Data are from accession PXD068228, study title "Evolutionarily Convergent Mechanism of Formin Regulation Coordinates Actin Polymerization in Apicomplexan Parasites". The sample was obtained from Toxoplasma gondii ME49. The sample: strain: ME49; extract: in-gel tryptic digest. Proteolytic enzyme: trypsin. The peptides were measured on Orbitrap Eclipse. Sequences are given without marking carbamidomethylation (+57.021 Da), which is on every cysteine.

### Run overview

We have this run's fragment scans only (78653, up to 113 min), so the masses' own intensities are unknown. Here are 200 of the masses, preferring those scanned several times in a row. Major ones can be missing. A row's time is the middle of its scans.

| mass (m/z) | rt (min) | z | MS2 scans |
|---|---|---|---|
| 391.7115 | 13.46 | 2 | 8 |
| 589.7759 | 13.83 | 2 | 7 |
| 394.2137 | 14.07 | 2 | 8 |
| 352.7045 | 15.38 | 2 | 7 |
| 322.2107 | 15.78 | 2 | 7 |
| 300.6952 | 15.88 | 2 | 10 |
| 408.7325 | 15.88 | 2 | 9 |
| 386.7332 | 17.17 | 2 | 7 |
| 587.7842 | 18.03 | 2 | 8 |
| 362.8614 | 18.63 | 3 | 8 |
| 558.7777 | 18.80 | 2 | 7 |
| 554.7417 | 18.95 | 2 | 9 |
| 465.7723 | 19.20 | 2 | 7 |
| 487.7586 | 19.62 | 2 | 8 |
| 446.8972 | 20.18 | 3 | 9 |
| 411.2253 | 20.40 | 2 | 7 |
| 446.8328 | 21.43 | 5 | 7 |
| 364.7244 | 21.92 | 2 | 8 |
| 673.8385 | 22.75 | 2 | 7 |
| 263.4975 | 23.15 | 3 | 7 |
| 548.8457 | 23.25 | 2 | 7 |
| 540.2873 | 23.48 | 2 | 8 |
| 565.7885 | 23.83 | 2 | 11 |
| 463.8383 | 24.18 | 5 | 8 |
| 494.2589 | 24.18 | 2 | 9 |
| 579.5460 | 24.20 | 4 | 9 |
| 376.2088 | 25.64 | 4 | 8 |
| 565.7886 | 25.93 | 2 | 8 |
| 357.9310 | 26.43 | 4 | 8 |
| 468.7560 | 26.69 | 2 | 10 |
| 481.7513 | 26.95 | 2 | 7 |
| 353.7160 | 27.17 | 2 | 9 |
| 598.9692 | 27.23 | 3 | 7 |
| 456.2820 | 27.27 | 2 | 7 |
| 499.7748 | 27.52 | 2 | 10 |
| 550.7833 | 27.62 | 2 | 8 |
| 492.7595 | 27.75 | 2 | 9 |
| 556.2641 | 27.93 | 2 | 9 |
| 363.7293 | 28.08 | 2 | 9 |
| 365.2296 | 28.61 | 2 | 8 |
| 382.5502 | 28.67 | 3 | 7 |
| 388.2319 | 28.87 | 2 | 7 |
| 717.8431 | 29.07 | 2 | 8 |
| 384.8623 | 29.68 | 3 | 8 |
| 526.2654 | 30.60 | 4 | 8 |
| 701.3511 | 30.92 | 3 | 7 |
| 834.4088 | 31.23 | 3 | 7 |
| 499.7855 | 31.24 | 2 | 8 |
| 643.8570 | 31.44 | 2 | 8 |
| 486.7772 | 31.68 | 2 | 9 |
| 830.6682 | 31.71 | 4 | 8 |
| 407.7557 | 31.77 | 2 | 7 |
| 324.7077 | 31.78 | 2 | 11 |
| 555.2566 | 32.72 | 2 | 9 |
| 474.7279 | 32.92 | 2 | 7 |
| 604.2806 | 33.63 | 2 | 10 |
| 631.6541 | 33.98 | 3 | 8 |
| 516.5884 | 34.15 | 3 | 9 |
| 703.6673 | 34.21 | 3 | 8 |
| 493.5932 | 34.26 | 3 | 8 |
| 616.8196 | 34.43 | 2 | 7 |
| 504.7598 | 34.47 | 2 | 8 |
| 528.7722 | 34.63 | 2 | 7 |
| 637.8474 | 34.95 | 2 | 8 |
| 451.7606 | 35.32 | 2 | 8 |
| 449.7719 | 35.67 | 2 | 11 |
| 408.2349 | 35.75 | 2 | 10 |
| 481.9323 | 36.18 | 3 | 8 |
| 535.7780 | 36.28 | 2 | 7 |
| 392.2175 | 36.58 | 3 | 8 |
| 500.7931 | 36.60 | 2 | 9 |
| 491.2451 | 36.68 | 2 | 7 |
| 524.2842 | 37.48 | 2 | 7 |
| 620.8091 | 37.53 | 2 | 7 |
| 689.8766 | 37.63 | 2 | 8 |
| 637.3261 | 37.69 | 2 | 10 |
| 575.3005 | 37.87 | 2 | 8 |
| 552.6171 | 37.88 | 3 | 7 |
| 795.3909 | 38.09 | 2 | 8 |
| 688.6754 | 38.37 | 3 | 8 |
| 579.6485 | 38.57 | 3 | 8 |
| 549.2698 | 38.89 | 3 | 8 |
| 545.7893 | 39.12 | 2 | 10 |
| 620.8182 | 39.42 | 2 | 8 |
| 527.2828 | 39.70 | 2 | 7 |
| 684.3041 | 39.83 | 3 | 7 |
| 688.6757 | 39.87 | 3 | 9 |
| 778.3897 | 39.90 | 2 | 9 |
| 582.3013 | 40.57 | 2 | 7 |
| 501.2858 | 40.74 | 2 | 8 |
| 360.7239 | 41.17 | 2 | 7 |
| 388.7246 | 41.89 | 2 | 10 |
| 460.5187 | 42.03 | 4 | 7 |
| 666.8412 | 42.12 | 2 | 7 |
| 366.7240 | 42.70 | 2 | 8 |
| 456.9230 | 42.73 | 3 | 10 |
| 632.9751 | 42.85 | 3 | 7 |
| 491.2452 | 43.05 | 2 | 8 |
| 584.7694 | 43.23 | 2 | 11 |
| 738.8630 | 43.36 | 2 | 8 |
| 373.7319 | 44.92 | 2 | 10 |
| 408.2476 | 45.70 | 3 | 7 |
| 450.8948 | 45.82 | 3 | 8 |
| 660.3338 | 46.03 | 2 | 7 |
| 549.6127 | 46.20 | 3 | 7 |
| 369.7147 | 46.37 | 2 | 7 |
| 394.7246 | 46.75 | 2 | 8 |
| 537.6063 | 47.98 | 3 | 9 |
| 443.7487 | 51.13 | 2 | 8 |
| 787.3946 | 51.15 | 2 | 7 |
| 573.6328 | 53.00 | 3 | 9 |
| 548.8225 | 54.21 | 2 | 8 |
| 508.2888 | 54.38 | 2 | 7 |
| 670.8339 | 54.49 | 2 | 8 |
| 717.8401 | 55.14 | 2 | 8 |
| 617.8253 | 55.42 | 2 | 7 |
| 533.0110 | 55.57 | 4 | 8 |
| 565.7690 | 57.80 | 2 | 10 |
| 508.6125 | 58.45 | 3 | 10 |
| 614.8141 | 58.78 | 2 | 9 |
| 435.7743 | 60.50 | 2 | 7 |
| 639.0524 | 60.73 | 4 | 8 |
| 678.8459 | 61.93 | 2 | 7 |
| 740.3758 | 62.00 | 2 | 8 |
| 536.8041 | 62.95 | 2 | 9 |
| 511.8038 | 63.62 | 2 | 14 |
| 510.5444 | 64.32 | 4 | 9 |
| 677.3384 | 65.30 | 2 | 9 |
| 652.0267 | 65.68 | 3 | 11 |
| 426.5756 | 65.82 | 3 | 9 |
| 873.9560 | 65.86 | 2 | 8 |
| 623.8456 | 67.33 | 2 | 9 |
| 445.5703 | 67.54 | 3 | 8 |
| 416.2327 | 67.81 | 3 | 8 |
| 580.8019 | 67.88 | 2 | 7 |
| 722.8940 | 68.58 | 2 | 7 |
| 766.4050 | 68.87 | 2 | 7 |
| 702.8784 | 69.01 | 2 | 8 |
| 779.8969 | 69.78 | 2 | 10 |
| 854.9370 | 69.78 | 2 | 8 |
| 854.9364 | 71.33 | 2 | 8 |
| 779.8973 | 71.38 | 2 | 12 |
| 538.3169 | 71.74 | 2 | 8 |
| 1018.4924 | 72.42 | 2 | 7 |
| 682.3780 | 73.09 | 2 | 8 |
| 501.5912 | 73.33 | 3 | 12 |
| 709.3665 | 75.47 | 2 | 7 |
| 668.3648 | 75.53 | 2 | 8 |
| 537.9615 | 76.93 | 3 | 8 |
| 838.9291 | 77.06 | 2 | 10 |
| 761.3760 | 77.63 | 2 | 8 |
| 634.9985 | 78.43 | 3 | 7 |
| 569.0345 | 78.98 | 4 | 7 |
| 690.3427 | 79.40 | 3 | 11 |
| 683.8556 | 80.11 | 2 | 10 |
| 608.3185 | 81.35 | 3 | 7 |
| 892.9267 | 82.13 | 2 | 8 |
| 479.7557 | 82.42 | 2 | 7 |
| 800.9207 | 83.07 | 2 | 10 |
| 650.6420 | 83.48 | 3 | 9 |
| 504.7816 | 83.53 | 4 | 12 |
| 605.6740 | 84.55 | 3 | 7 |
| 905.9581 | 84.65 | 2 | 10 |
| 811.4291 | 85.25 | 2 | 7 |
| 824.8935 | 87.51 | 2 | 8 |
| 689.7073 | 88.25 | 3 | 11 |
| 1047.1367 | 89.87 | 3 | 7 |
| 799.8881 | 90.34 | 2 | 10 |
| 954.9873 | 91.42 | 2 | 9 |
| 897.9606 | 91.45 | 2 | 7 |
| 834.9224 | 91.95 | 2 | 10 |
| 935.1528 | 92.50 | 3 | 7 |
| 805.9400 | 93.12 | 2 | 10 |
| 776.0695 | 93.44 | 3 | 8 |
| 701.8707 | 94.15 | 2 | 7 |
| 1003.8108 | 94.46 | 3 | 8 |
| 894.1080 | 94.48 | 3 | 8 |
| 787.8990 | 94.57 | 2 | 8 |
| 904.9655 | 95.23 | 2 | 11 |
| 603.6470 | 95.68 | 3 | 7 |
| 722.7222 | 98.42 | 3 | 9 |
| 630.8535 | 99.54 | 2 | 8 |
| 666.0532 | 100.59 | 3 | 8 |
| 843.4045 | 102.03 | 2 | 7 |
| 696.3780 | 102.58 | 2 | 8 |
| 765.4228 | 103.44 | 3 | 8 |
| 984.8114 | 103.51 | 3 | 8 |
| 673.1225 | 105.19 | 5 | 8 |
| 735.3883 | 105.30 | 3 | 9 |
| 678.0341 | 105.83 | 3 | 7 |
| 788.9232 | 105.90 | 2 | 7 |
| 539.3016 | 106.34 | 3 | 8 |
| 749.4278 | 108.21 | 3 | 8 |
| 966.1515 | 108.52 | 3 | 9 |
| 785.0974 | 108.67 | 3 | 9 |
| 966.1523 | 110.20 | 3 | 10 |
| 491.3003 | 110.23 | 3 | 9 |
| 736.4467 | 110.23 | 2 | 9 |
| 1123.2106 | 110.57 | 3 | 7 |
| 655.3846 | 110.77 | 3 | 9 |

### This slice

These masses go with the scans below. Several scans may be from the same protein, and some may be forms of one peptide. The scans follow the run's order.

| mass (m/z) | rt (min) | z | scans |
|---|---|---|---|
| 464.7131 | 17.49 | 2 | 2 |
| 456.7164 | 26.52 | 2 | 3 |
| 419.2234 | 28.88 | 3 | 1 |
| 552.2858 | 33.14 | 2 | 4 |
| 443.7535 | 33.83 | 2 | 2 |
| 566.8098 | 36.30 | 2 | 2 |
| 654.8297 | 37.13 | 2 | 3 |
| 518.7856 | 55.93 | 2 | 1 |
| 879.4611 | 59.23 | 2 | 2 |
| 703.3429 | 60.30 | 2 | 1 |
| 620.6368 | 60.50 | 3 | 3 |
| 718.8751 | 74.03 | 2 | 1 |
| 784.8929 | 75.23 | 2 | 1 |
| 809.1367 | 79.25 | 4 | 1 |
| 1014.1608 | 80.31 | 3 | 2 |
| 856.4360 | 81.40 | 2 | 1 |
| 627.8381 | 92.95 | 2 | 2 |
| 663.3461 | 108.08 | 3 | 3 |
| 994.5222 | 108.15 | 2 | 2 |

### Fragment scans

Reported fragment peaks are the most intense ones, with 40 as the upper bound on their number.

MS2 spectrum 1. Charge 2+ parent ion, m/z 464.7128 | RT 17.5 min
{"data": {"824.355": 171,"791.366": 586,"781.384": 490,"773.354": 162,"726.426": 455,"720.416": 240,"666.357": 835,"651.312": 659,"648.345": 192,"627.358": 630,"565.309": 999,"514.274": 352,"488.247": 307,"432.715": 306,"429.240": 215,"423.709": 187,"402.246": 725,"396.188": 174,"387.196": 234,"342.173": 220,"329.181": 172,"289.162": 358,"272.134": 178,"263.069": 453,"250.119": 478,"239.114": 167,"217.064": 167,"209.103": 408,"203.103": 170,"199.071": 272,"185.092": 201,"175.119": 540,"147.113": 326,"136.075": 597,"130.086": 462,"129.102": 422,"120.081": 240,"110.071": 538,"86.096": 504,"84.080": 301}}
Fragment assignments: 175.12 -> y1 +R; 289.16 -> y2 +N; 402.25 -> y3 +L; 565.31 -> y4 +Y; 666.36 -> y5 +T; 781.38 -> y6 +D; 263.07 -> b2 +M[+15.9949]D; 272.13 -> y2-17; 648.35 -> y5-18; 199.07 -> b2-64; 432.72 -> prec-64^2+; 86.10 -> immonium L/I; 136.08 -> immonium Y
Rank 1: M[+15.9949]DTYLNR [0.99]
Protein: Signal peptidase complex subunit 3 (TGME49_300060, A0A125YZH4)

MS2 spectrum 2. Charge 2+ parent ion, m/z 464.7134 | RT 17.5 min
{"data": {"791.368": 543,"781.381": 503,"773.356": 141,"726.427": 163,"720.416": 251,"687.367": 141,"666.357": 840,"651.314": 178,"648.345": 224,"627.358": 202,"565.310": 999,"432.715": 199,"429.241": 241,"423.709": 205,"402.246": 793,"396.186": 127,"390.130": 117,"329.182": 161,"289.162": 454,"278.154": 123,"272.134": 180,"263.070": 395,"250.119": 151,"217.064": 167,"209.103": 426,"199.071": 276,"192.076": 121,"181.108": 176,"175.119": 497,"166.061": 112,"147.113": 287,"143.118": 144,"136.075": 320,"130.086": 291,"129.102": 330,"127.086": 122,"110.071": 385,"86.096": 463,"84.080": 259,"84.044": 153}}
Same precursor as scan 1 and at about the same time. The peaks in common include scan 1's b2, y1, y2, y3, y4, y5 and y6.
Fragment assignments: 175.12 -> y1 +R; 289.16 -> y2 +N; 402.25 -> y3 +L; 565.31 -> y4 +Y; 666.36 -> y5 +T; 781.38 -> y6 +D; 263.07 -> b2 +M[+15.9949]D; 272.13 -> y2-17; 648.35 -> y5-18; 199.07 -> b2-64; 432.72 -> prec-64^2+; 86.10 -> immonium L/I; 136.08 -> immonium Y
Rank 1: M[+15.9949]DTYLNR [0.99]
Protein: Signal peptidase complex subunit 3 (TGME49_300060, A0A125YZH4)

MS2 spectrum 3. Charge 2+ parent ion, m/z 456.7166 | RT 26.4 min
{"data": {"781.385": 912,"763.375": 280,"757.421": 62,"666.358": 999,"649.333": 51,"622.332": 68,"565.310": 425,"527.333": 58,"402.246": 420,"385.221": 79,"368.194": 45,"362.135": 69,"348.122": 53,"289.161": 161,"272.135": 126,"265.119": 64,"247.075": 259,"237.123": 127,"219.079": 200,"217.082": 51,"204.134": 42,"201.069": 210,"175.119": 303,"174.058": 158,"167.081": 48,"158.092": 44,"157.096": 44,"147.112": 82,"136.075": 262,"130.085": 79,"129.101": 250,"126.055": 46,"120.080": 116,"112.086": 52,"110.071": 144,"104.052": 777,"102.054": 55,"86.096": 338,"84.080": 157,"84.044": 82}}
Against scan 1, this peptide measures about 15.99 Da lighter. The peaks in common include scan 1's y1, y2, y3, y4, y5 and y6. Shifted by that mass: scan 1's b2 to 247.08.
Fragment assignments: 175.12 -> y1 +R; 289.16 -> y2 +N; 402.25 -> y3 +L; 565.31 -> y4 +Y; 666.36 -> y5 +T; 781.39 -> y6 +D; 247.08 -> b2 +MD; 348.12 -> b3 +T; 158.09 -> y1-17; 272.14 -> y2-17; 385.22 -> y3-17; 649.33 -> y5-17; 763.38 -> y6-18; 219.08 -> a2; 217.08 -> int(DT); 237.12 -> int(TY-28); 265.12 -> int(TY); 86.10 -> immonium L/I; 104.05 -> immonium M; 112.09 -> immonium R-17; 136.08 -> immonium Y
Rank 1: MDTYLNR [0.99]
Protein: Signal peptidase complex subunit 3 (TGME49_300060, A0A125YZH4)

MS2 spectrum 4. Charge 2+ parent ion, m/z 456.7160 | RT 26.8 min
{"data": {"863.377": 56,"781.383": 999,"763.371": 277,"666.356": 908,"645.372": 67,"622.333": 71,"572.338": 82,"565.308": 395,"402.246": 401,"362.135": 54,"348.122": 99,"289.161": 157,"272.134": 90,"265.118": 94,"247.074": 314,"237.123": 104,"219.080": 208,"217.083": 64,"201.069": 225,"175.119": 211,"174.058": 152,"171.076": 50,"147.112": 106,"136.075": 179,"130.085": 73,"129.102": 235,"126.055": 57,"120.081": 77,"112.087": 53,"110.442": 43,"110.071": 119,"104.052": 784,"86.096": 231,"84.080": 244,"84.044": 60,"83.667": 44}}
The same precursor as scan 3 and at about the same time. Recurring here: scan 3's b2, b3, y1, y2, y3, y4, y5 and y6.
Fragment assignments: 175.12 -> y1 +R; 289.16 -> y2 +N; 402.25 -> y3 +L; 565.31 -> y4 +Y; 666.36 -> y5 +T; 781.38 -> y6 +D; 247.07 -> b2 +MD; 348.12 -> b3 +T; 272.13 -> y2-17; 763.37 -> y6-18; 219.08 -> a2; 217.08 -> int(DT); 237.12 -> int(TY-28); 265.12 -> int(TY); 86.10 -> immonium L/I; 104.05 -> immonium M; 112.09 -> immonium R-17; 136.08 -> immonium Y
Rank 1: MDTYLNR [0.99]
Protein: Signal peptidase complex subunit 3 (TGME49_300060, A0A125YZH4)

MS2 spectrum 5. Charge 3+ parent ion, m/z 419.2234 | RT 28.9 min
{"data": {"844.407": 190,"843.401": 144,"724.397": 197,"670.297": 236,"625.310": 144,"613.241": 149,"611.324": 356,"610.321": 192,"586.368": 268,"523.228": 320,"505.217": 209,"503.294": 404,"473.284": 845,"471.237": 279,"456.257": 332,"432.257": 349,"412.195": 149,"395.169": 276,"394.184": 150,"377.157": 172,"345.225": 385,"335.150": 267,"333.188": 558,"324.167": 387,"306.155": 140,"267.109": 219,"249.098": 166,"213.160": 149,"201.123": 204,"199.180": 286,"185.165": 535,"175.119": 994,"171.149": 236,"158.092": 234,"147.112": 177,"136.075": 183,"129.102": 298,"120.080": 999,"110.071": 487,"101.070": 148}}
Fragment assignments: 175.12 -> y1 +R; 345.23 -> y3 +AV; 473.28 -> y4 +Q; 586.37 -> y5 +L; 267.11 -> b2 +EH; 395.17 -> b3 +Q; 523.23 -> b4 +Q; 670.30 -> b5 +F; 158.09 -> y1-17; 456.26 -> y4-17; 249.10 -> b2-18; 377.16 -> b3-18; 505.22 -> b4-18; 394.18 -> int(HQQ); 101.07 -> immonium Q; 110.07 -> immonium H; 120.08 -> immonium F
Rank 1: EHQQFLQAVR [0.99]
Protein: Transcription initiation factor TFIID complex subunit TAF6 (TAF6, S8GV22)

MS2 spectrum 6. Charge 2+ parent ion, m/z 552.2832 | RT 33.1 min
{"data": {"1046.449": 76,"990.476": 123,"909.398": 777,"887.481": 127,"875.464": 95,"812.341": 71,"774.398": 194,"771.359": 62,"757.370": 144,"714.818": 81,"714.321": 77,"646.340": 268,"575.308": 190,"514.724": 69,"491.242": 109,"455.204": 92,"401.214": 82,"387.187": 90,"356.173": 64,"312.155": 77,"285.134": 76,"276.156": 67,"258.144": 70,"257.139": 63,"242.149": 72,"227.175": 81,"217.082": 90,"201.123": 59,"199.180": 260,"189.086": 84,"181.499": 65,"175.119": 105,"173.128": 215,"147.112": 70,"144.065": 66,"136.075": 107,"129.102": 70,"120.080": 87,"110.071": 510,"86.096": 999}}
Fragment assignments: 147.11 -> y1 +K; 276.16 -> y2 +E; 575.31 -> y5 +AVE; 646.34 -> y6 +A; 774.40 -> y7 +Q; 887.48 -> y8 +L; 217.08 -> b2 +DT; 129.10 -> y1-18; 258.14 -> y2-18; 387.19 -> y3-18; 757.37 -> y7-17; 312.16 -> b3-18; 189.09 -> a2; 242.15 -> int(LQ); 86.10 -> immonium L/I
Rank 1: DTLQAAVEEK [0.99]
Protein: Transcription initiation factor TFIID complex subunit TAF6 (TAF6, S8GV22)

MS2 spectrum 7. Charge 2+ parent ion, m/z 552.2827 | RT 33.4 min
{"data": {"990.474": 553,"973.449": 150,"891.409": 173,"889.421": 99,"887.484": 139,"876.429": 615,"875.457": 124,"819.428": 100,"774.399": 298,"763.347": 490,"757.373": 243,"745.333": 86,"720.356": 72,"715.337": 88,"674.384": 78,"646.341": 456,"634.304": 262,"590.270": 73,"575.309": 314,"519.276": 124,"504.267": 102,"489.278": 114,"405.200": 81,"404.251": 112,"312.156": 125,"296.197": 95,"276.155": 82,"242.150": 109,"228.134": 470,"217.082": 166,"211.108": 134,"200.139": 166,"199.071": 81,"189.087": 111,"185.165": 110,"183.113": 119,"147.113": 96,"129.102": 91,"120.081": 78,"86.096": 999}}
Same precursor as scan 6 and at about the same time. Shared peaks include that scan's b2, y1, y2, y5, y6, y7 and y8.
Fragment assignments: 147.11 -> y1 +K; 276.16 -> y2 +E; 405.20 -> y3 +E; 504.27 -> y4 +V; 575.31 -> y5 +A; 646.34 -> y6 +A; 774.40 -> y7 +Q; 887.48 -> y8 +L; 217.08 -> b2 +DT; 129.10 -> y1-18; 757.37 -> y7-17; 199.07 -> b2-18; 312.16 -> b3-18; 189.09 -> a2; 242.15 -> int(LQ); 86.10 -> immonium L/I
Rank 1: DTLQAAVEEK [0.99]
Protein: Transcription initiation factor TFIID complex subunit TAF6 (TAF6, S8GV22)

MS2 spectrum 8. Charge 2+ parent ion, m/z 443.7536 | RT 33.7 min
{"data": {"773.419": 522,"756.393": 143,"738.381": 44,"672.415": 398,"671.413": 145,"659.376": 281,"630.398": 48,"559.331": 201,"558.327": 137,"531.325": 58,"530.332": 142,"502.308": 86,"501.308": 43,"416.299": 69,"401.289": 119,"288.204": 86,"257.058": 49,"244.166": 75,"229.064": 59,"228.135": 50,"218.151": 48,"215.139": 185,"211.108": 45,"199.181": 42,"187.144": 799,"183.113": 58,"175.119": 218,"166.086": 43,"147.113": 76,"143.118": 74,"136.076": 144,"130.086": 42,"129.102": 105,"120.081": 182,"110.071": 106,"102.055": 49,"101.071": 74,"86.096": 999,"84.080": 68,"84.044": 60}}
Fragment assignments: 175.12 -> y1 +R; 288.20 -> y2 +I; 401.29 -> y3 +L; 530.33 -> y4 +E; 659.38 -> y5 +E; 773.42 -> y6 +N; 228.14 -> b2 +IN; 756.39 -> y6-17; 211.11 -> b2-17; 84.04 -> immonium E-18; 86.10 -> immonium L/I; 102.06 -> immonium E
Rank 1: INEELIR [0.95]
Protein: PWI domain-containing protein (TGME49_311160, A0A125YVB3)

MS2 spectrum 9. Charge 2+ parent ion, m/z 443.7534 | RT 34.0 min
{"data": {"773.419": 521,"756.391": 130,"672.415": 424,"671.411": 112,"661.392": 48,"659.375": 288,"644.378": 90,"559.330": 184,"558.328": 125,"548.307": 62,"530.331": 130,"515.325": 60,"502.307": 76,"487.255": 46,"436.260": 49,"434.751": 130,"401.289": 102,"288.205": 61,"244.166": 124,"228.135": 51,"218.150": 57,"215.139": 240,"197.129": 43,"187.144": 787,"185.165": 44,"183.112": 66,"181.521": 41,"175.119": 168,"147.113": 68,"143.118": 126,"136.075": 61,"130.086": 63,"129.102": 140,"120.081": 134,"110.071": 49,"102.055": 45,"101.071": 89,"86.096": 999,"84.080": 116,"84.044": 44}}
Same precursor as scan 8 and at about the same time. The peaks in common include that scan's b2, y1, y2, y3, y4, y5 and y6.
Fragment assignments: 175.12 -> y1 +R; 288.21 -> y2 +I; 401.29 -> y3 +L; 530.33 -> y4 +E; 659.38 -> y5 +E; 773.42 -> y6 +N; 228.14 -> b2 +IN; 756.39 -> y6-17; 434.75 -> prec-18^2+; 84.04 -> immonium E-18; 86.10 -> immonium L/I; 102.06 -> immonium E
Rank 1: INEELIR [0.95]
Protein: PWI domain-containing protein (TGME49_311160, A0A125YVB3)

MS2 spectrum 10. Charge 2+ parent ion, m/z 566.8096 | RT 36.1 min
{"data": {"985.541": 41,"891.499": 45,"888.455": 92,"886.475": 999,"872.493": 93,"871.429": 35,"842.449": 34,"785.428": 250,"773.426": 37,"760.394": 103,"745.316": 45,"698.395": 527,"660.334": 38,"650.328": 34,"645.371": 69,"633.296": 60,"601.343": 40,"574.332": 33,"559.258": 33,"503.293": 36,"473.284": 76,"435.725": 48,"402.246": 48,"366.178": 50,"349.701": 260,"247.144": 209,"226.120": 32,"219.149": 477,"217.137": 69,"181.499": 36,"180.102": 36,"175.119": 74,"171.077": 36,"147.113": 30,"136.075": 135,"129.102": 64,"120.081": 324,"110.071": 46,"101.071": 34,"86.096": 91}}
Fragment assignments: 175.12 -> y1 +R; 402.25 -> y4 +GGL; 473.28 -> y5 +A; 601.34 -> y6 +Q; 698.40 -> y7 +P; 349.70 -> y7^2+; 785.43 -> y8 +S; 886.48 -> y9 +T; 985.54 -> y10 +V; 247.14 -> b2 +FV; 660.33 -> b6; 219.15 -> a2; 226.12 -> int(PQ); 86.10 -> immonium L/I; 101.07 -> immonium Q; 120.08 -> immonium F
Rank 1: FVTSPQAGGLR [0.99]
Protein: Transcription initiation factor TFIID complex subunit TAF6 (TAF6, S8GV22)

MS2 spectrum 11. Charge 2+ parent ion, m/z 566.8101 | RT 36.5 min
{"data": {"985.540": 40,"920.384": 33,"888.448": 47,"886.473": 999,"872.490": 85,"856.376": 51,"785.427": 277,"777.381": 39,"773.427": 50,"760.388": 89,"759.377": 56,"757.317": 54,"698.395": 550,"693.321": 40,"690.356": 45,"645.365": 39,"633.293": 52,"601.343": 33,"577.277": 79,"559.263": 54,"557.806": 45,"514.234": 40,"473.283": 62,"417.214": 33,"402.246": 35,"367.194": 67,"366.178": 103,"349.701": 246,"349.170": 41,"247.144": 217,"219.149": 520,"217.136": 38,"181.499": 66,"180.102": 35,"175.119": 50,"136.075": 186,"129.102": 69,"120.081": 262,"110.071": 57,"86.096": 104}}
Same precursor as scan 10 and at about the same time. Recurring here: scan 10's y4, y5, y6, y7, y7^2+, y8, y9 and y10.
Fragment assignments: 175.12 -> y1 +R; 402.25 -> y4 +GGL; 473.28 -> y5 +A; 601.34 -> y6 +Q; 698.40 -> y7 +P; 349.70 -> y7^2+; 785.43 -> y8 +S; 886.47 -> y9 +T; 985.54 -> y10 +V; 247.14 -> b2 +FV; 417.21 -> b4-18; 219.15 -> a2; 557.81 -> prec-18^2+; 86.10 -> immonium L/I; 120.08 -> immonium F
Rank 1: FVTSPQAGGLR [0.99]
Protein: Transcription initiation factor TFIID complex subunit TAF6 (TAF6, S8GV22)
Another precursor seems to contribute: EVHPNLSYDQM[+15.9949]YGK [z=3] - 366.18 -> b3; 514.23 -> y4; 577.28 -> b5; 690.36 -> b6; 757.32 -> y6; 920.38 -> y7

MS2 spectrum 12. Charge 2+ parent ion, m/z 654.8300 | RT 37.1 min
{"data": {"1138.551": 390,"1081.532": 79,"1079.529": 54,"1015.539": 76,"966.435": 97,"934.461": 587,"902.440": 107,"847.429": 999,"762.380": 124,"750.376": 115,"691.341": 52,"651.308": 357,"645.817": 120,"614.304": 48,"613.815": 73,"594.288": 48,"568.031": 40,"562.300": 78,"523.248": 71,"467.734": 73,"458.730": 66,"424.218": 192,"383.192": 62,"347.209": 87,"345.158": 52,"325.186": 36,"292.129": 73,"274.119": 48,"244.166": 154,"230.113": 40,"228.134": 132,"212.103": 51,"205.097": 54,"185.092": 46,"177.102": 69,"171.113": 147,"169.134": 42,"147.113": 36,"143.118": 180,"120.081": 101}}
Fragment assignments: 523.25 -> y5; 594.29 -> y6 +A; 651.31 -> y7 +G; 750.38 -> y8 +V; 847.43 -> y9 +P; 424.22 -> y9^2+; 934.46 -> y10 +S; 467.73 -> y10^2+; 1081.53 -> y11 +F; 1138.55 -> y12 +G; 171.11 -> b2 +AV; 228.13 -> b3 +G; 458.73 -> y10-18^2+; 143.12 -> a2; 177.10 -> int(GF-28); 185.09 -> int(SP); 205.10 -> int(GF); 274.12 -> int(GFS-18); 292.13 -> int(GFS); 325.19 -> int(PVGA); 120.08 -> immonium F
Rank 1: AVGFSPVGASSSSR [0.99]
Protein: Transcription initiation factor TFIID complex subunit TAF6 (TAF6, S8GV22)
Another precursor seems to contribute: QTLGM[+15.9949]AEGNFPK [z=2] - 147.11 -> y1; 230.11 -> b2; 244.17 -> y2; 562.30 -> y5; 691.34 -> y6; 762.38 -> y7; 966.44 -> y9; 1079.53 -> y10

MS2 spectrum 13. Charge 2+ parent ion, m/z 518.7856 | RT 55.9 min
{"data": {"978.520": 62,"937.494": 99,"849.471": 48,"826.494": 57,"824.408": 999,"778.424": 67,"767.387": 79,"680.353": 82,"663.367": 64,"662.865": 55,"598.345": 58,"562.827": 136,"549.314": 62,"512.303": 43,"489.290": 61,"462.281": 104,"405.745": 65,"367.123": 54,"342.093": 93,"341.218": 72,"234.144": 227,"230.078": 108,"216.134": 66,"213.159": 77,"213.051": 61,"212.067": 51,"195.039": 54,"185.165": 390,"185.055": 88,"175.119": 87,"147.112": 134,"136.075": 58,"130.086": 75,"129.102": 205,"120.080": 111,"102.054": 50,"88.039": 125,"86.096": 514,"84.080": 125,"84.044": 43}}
Fragment assignments: 175.12 -> y1 +R; 549.31 -> y4 +VQF; 680.35 -> y5 +M; 767.39 -> y6 +S; 824.41 -> y7 +G; 937.49 -> y8 +I; 213.16 -> b2 +VI; 185.17 -> a2; 84.04 -> immonium Q-17; 86.10 -> immonium L/I; 120.08 -> immonium F
Rank 1: VIGSMVQFR [0.99]
Protein: Transcription initiation factor TFIID complex subunit TAF6 (TAF6, S8GV22)

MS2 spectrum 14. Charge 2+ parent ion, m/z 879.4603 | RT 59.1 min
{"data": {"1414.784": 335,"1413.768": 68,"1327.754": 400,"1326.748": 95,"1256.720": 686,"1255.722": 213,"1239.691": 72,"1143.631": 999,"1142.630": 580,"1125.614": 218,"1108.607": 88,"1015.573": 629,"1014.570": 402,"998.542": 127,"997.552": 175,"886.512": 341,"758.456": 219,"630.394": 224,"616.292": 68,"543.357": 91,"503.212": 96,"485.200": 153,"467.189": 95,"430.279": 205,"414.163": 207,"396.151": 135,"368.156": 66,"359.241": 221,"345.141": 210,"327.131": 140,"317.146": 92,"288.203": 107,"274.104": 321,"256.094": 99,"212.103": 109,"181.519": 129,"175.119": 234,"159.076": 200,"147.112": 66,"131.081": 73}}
Fragment assignments: 175.12 -> y1 +R; 288.20 -> y2 +L; 359.24 -> y3 +A; 430.28 -> y4 +A; 543.36 -> y5 +L; 630.39 -> y6 +S; 758.46 -> y7 +Q; 886.51 -> y8 +Q; 1014.57 -> y9 +Q; 1142.63 -> y10 +Q; 1255.72 -> y11 +L; 1326.75 -> y12 +A; 1413.77 -> y13 +S; 159.08 -> b2 +SA; 274.10 -> b3 +D; 345.14 -> b4 +A; 503.21 -> b6 +SA; 616.29 -> b7 +L; 997.55 -> y9-17; 1125.61 -> y10-17; 256.09 -> b3-18; 327.13 -> b4-18; 414.16 -> b5-18; 485.20 -> b6-18; 131.08 -> a2; 317.15 -> a4
Rank 1: SADASALQQQQSLAALR [0.99]
Protein: Transcription initiation factor TFIID complex subunit TAF6 (TAF6, S8GV22)

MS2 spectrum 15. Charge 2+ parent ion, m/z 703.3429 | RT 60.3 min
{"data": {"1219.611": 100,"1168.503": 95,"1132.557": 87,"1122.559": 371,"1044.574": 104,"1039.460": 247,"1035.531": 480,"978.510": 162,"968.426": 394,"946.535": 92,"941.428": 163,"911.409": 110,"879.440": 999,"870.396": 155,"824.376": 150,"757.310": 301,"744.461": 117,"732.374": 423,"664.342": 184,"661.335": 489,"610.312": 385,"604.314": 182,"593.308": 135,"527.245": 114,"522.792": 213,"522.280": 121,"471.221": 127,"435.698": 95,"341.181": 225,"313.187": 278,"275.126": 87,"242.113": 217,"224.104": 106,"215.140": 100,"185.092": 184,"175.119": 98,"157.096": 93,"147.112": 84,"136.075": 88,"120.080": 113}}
Fragment assignments: 147.11 -> y1 +K; 604.31 -> y5; 661.34 -> y6 +G; 732.37 -> y7 +A; 879.44 -> y8 +F; 978.51 -> y9 +V; 1035.53 -> y10 +G; 1122.56 -> y11 +S; 1219.61 -> y12 +P; 610.31 -> y12^2+; 527.25 -> b6; 157.10 -> int(GV); 185.09 -> int(PS); 224.10 -> int(PSG-18); 242.11 -> int(PSG); 341.18 -> int(PSGV); 120.08 -> immonium F
Rank 1: ADPSGVFAGPCSLK [0.99]
Protein: Transcription initiation factor TFIID complex subunit TAF6 (TAF6, S8GV22)
Another precursor seems to contribute: HHSMTYLAEAGSCAAEFAR [z=3] - 175.12 -> y1; 275.13 -> b2; 593.31 -> y5; 664.34 -> y6; 757.31 -> b6; 824.38 -> y7; 870.40 -> b7; 911.41 -> y8; 941.43 -> b8; 968.43 -> y9; 1039.46 -> y10; 1168.50 -> y11

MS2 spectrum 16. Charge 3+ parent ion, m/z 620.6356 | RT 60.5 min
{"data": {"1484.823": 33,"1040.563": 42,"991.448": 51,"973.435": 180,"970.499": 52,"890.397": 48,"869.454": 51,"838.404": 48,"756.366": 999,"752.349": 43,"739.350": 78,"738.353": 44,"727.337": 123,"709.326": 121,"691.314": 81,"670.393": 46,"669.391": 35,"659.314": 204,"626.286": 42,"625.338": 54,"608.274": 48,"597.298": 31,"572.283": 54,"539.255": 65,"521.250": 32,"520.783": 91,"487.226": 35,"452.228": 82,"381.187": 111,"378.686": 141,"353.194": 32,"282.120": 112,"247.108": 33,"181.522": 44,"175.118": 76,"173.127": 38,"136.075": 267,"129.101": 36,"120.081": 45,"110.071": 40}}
Fragment assignments: 175.12 -> y1 +R; 572.28 -> y4 +SYF; 659.31 -> y5 +S; 756.37 -> y6 +P; 378.69 -> y6^2+; 869.45 -> y7 +L; 970.50 -> y8 +T; 282.12 -> b3 +SGH; 381.19 -> b4 +V; 452.23 -> b5 +A; 539.26 -> b6 +S; 626.29 -> b7 +S; 727.34 -> b8 +T; 890.40 -> b9 +Y; 991.45 -> b10 +T; 738.35 -> y6-18; 521.25 -> b6-18; 608.27 -> b7-18; 709.33 -> b8-18; 973.44 -> b10-18; 487.23 -> b10-18^2+; 353.19 -> a4; 110.07 -> immonium H; 120.08 -> immonium F; 136.08 -> immonium Y
Rank 1: SGHVASSTYTLPSSYFR [0.99]
Protein: Signal peptidase complex subunit 3 (TGME49_300060, A0A125YZH4)

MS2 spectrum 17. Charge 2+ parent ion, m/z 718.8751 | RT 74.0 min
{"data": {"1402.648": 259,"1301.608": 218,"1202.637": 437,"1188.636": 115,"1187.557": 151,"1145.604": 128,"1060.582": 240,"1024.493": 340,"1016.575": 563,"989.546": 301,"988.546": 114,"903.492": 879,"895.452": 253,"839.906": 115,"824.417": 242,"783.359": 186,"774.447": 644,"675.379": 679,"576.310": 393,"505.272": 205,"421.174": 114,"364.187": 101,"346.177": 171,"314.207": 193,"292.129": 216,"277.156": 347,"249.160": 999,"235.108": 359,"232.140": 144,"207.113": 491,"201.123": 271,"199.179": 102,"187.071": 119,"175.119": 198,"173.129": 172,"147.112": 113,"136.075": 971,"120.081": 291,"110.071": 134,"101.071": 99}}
Fragment assignments: 175.12 -> y1 +R; 505.27 -> y5; 576.31 -> y6 +A; 675.38 -> y7 +V; 774.45 -> y8 +V; 903.49 -> y9 +E; 1016.58 -> y10 +L; 1202.64 -> y12 +GE; 235.11 -> b2 +SF; 292.13 -> b3 +G; 421.17 -> b4 +E; 207.11 -> a2; 187.07 -> int(GE); 120.08 -> immonium F
Rank 1: SFGELEVVATSAAR [0.99]
Protein: Transcription initiation factor TFIID complex subunit TAF6 (TAF6, S8GV22)

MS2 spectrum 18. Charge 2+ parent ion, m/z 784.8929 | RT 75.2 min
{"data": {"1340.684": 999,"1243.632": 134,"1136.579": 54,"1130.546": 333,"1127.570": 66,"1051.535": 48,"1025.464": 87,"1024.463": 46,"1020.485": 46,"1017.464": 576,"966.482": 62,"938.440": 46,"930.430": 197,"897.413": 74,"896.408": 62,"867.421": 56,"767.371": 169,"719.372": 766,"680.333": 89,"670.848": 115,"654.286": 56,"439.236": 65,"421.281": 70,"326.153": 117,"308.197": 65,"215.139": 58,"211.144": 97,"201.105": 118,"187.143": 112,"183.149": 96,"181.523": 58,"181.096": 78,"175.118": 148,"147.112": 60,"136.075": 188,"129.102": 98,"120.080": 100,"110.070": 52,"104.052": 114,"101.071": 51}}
Fragment assignments: 175.12 -> y1 +R; 680.33 -> y6; 767.37 -> y7 +S; 930.43 -> y8 +Y; 1017.46 -> y9 +S; 1243.63 -> y11 +LL; 1340.68 -> y12 +P; 670.85 -> y12^2+; 719.37 -> y13^2+ +P; 326.15 -> b3 +MPP; 439.24 -> b4 +L; 1130.55 -> b11; 201.11 -> a2; 183.15 -> int(PL-28); 211.14 -> int(PL); 308.20 -> int(PPL); 421.28 -> int(PPLL); 104.05 -> immonium M; 136.08 -> immonium Y
Rank 1: MPPLLSYSGPSTYR [0.99]
Protein: Transcription initiation factor TFIID complex subunit TAF6 (TAF6, S8GV22)

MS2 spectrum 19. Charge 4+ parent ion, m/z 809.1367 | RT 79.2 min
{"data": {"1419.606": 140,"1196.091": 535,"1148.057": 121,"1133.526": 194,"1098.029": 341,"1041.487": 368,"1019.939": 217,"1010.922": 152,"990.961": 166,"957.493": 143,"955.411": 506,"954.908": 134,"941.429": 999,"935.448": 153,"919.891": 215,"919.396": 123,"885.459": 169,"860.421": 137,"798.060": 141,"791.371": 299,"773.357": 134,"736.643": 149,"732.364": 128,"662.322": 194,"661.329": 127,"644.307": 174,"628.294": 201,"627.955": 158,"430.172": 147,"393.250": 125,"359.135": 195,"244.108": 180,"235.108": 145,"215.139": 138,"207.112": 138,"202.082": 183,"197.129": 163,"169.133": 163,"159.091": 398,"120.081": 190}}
Fragment assignments: 885.46 -> y7; 941.43 -> y16^2+; 627.96 -> y16^3+; 990.96 -> y17^2+ +V; 1041.49 -> y18^2+ +T; 1098.03 -> y19^2+ +I; 1196.09 -> y21^2+ +PV; 244.11 -> b2 +GW; 359.14 -> b3 +D; 430.17 -> b4 +A; 169.13 -> int(PV-28); 197.13 -> int(PV); 215.14 -> int(IT); 120.08 -> immonium F; 159.09 -> immonium W; 628.29 -> y16^3+ iso1
Rank 1: GWDAAGGVEPVITVPQGFHDAEDNDEPVRR [0.90]
Protein: PWI domain-containing protein (TGME49_311160, A0A125YVB3)

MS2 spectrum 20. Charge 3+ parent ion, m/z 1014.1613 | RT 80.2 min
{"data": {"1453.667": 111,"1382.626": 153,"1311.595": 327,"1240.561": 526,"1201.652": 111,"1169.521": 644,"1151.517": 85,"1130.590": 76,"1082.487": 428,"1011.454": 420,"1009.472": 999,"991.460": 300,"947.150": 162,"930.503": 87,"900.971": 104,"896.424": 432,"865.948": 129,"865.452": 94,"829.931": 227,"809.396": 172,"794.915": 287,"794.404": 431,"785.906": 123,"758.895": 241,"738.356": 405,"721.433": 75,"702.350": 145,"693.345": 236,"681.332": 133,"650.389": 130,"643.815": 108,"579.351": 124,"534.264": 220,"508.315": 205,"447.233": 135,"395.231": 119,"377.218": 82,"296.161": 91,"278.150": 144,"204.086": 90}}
Fragment assignments: 447.23 -> y5; 534.26 -> y6 +S; 681.33 -> y7 +F; 738.36 -> y8 +G; 809.40 -> y9 +A; 896.42 -> y10 +S; 1011.45 -> y11 +D; 1082.49 -> y12 +A; 1169.52 -> y13 +S; 1240.56 -> y14 +A; 1311.60 -> y15 +A; 1382.63 -> y16 +A; 1453.67 -> y17 +A; 1009.47 -> b10; 702.35 -> b14^2+; 758.90 -> b15^2+ +L; 794.40 -> b16^2+ +A; 829.93 -> b17^2+ +A; 865.45 -> b18^2+ +A; 900.97 -> b19^2+ +A; 1151.52 -> y13-18; 991.46 -> b10-18; 643.82 -> b13-18^2+; 693.35 -> b14-18^2+; 785.91 -> b16-17^2+; 278.15 -> int(PPT-18); 296.16 -> int(PPT); 395.23 -> int(PPTV); 508.32 -> int(PPTVL); 579.35 -> int(PPTVLA); 865.95 -> b18^2+ iso1
Rank 1: DIATGHAQSQPPTVLAAAAASADSAGFSSAGGR [0.99]
Protein: PWI domain-containing protein (TGME49_311160, A0A125YVB3)

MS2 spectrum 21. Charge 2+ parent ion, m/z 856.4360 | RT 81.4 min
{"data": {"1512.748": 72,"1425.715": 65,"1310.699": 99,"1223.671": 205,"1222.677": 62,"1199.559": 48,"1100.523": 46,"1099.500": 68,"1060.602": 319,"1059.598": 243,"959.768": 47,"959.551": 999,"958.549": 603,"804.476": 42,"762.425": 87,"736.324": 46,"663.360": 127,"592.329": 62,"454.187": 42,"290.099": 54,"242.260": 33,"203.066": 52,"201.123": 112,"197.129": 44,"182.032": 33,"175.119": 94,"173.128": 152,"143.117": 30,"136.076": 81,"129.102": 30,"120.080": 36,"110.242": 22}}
Fragment assignments: 175.12 -> y1 +R; 592.33 -> y5; 663.36 -> y6 +A; 762.43 -> y7 +V; 958.55 -> y9 +PV; 1059.60 -> y10 +T; 1222.68 -> y11 +Y; 201.12 -> b2 +SL; 736.32 -> b7-18; 173.13 -> a2; 197.13 -> int(PV); 203.07 -> int(SD); 290.10 -> int(SDS); 120.08 -> immonium F; 136.08 -> immonium Y; 1060.60 -> y10 iso1
Rank 1: SLSDSYTPVVAAAFQR [0.99]
Protein: Transcription initiation factor TFIID complex subunit TAF6 (TAF6, S8GV22)

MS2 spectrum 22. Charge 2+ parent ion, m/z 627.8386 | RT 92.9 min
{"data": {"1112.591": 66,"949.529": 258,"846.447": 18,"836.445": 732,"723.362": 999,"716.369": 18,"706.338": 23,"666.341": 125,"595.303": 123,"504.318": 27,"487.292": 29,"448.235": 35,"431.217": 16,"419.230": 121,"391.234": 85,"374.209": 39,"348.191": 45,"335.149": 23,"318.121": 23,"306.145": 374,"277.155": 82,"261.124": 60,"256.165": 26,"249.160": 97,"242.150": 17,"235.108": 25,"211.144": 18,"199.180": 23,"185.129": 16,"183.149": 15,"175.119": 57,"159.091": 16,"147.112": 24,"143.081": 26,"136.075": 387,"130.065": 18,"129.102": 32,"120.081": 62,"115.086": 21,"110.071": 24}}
Fragment assignments: 175.12 -> y1 +R; 335.15 -> y2 +C; 448.24 -> y3 +L; 595.30 -> y4 +F; 666.34 -> y5 +A; 723.36 -> y6 +G; 836.45 -> y7 +L; 949.53 -> y8 +L; 1112.59 -> y9 +Y; 143.08 -> b2 +AA; 306.15 -> b3 +Y; 419.23 -> b4 +L; 318.12 -> y2-17; 706.34 -> y6-17; 115.09 -> a2; 391.23 -> a4; 235.11 -> int(AY); 242.15 -> int(LGA); 249.16 -> int(YL-28); 277.16 -> int(YL); 348.19 -> int(AYL); 120.08 -> immonium F; 136.08 -> immonium Y
Rank 1: AAYLLGAFLCR [0.99]
Protein: Transcription initiation factor TFIID complex subunit TAF6 (TAF6, S8GV22)

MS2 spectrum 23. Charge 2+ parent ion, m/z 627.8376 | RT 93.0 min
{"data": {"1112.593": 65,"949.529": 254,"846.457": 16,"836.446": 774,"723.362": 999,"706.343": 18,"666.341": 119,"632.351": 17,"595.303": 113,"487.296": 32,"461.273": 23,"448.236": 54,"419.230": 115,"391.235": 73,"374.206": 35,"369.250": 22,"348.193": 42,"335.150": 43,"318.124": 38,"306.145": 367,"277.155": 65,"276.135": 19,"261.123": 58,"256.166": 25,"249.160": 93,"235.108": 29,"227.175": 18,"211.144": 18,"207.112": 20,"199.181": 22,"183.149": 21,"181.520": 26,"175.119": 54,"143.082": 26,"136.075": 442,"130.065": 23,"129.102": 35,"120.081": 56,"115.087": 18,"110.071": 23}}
The same precursor as scan 22 and at about the same time. The peaks in common include that scan's y2, y3, y4, y5, y6, y7, y8 and y9.
Fragment assignments: 175.12 -> y1 +R; 335.15 -> y2 +C; 448.24 -> y3 +L; 595.30 -> y4 +F; 666.34 -> y5 +A; 723.36 -> y6 +G; 836.45 -> y7 +L; 949.53 -> y8 +L; 1112.59 -> y9 +Y; 143.08 -> b2 +AA; 306.15 -> b3 +Y; 419.23 -> b4 +L; 318.12 -> y2-17; 115.09 -> a2; 391.24 -> a4; 199.18 -> int(LL-28); 207.11 -> int(AY-28); 227.18 -> int(LL); 235.11 -> int(AY); 249.16 -> int(YL-28); 276.14 -> int(GAF); 277.16 -> int(YL); 348.19 -> int(AYL); 461.27 -> int(AYLL); 120.08 -> immonium F; 136.08 -> immonium Y
Rank 1: AAYLLGAFLCR [0.99]
Protein: Transcription initiation factor TFIID complex subunit TAF6 (TAF6, S8GV22)

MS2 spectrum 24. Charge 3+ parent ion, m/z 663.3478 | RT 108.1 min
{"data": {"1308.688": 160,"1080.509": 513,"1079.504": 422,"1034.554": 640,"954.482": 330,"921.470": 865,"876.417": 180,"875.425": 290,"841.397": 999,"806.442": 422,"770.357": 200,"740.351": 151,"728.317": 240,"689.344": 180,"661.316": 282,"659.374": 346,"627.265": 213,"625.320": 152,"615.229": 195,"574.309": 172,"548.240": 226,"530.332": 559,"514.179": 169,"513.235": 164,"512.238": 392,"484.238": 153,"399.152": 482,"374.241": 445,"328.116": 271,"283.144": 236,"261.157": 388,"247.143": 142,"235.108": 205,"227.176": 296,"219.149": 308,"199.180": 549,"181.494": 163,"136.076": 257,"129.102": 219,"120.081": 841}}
Fragment assignments: 261.16 -> y2 +NK; 374.24 -> y3 +I; 530.33 -> y5 +GV; 659.37 -> y6 +E; 806.44 -> y7 +F; 921.47 -> y8 +D; 1034.55 -> y9 +I; 227.18 -> b2 +II; 770.36 -> b7; 841.40 -> b8 +A; 954.48 -> b9 +I; 129.10 -> y1-18; 199.18 -> a2; 328.12 -> int(DPD); 399.15 -> int(PDDA); 512.24 -> int(PDDAI); 625.32 -> int(PDDAII); 120.08 -> immonium F
Rank 1: IITDPDDAIIDFEGVINK [0.99]
Protein: Signal peptidase complex subunit 3 (TGME49_300060, A0A125YZH4)

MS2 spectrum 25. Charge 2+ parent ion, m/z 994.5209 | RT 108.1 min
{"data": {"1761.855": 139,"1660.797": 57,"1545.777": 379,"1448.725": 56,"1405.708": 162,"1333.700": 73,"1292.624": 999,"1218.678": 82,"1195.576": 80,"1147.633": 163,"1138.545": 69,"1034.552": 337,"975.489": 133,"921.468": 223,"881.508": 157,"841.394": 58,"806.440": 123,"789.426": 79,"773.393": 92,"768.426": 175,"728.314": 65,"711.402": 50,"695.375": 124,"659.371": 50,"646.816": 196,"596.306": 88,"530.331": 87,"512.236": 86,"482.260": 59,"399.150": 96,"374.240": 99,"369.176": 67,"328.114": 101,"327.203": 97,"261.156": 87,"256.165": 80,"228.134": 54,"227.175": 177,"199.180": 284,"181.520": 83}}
The same neutral mass as scan 24, at another charge and at about the same time. The peaks in common include scan 24's b8, y2, y3, y5, y6, y7, y8 and y9.
Fragment assignments: 261.16 -> y2 +NK; 374.24 -> y3 +I; 530.33 -> y5 +GV; 659.37 -> y6 +E; 806.44 -> y7 +F; 921.47 -> y8 +D; 1034.55 -> y9 +I; 1147.63 -> y10 +I; 1218.68 -> y11 +A; 1333.70 -> y12 +D; 1448.73 -> y13 +D; 1545.78 -> y14 +P; 773.39 -> y14^2+; 1660.80 -> y15 +D; 1761.86 -> y16 +T; 227.18 -> b2 +II; 841.39 -> b8; 199.18 -> a2; 228.13 -> int(IN); 327.20 -> int(VIN); 328.11 -> int(DPD); 399.15 -> int(PDDA); 512.24 -> int(PDDAI)
Rank 1: IITDPDDAIIDFEGVINK [0.90]
Protein: Signal peptidase complex subunit 3 (TGME49_300060, A0A125YZH4)

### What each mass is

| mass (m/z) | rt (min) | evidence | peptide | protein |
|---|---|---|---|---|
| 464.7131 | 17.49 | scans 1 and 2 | M[+15.9949]DTYLNR | Signal peptidase complex subunit 3 (A0A125YZH4) |
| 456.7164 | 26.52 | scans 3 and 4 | MDTYLNR | Signal peptidase complex subunit 3 (A0A125YZH4) |
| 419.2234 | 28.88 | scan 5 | EHQQFLQAVR | TAF6 |
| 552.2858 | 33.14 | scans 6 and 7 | DTLQAAVEEK | TAF6 |
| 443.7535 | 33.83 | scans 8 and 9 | INEELIR | PWI domain-containing protein (A0A125YVB3) |
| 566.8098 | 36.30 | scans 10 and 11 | FVTSPQAGGLR | TAF6 |
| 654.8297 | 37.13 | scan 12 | AVGFSPVGASSSSR | TAF6 |
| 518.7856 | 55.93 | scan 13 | VIGSMVQFR | TAF6 |
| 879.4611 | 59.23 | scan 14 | SADASALQQQQSLAALR | TAF6 |
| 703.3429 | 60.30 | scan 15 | ADPSGVFAGPCSLK | TAF6 |
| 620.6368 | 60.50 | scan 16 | SGHVASSTYTLPSSYFR | Signal peptidase complex subunit 3 (A0A125YZH4) |
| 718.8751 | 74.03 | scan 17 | SFGELEVVATSAAR | TAF6 |
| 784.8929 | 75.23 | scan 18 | MPPLLSYSGPSTYR | TAF6 |
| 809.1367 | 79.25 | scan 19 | GWDAAGGVEPVITVPQGFHDAEDNDEPVRR | PWI domain-containing protein (A0A125YVB3) |
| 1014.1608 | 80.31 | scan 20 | DIATGHAQSQPPTVLAAAAASADSAGFSSAGGR | PWI domain-containing protein (A0A125YVB3) |
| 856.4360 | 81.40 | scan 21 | SLSDSYTPVVAAAFQR | TAF6 |
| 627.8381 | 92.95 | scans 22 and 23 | AAYLLGAFLCR | TAF6 |
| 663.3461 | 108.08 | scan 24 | IITDPDDAIIDFEGVINK | Signal peptidase complex subunit 3 (A0A125YZH4) |
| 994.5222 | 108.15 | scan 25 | IITDPDDAIIDFEGVINK | Signal peptidase complex subunit 3 (A0A125YZH4) |

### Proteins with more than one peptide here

- Scans 1, 2, 3, 4, 16, 24 and 25: 3 peptides of Signal peptidase complex subunit 3 (TGME49_300060, A0A125YZH4). These scans cover residues 1-7, 105-122 and 154-170 of its 175 residues.
- Scans 5, 6, 7, 10, 11, 12, 13, 14, 15, 17, 18, 21, 22 and 23: 11 peptides of Transcription initiation factor TFIID complex subunit TAF6 (TAF6, S8GV22). These scans cover residues 83-91, 129-153, 213-226, 386-405, 513-523, 591-604, 622-652 and 716-731 of its 856 residues.
- Scans 8, 9, 19 and 20: 3 peptides of PWI domain-containing protein (TGME49_311160, A0A125YVB3). These scans cover residues 154-160, 176-208 and 211-240 of its 315 residues.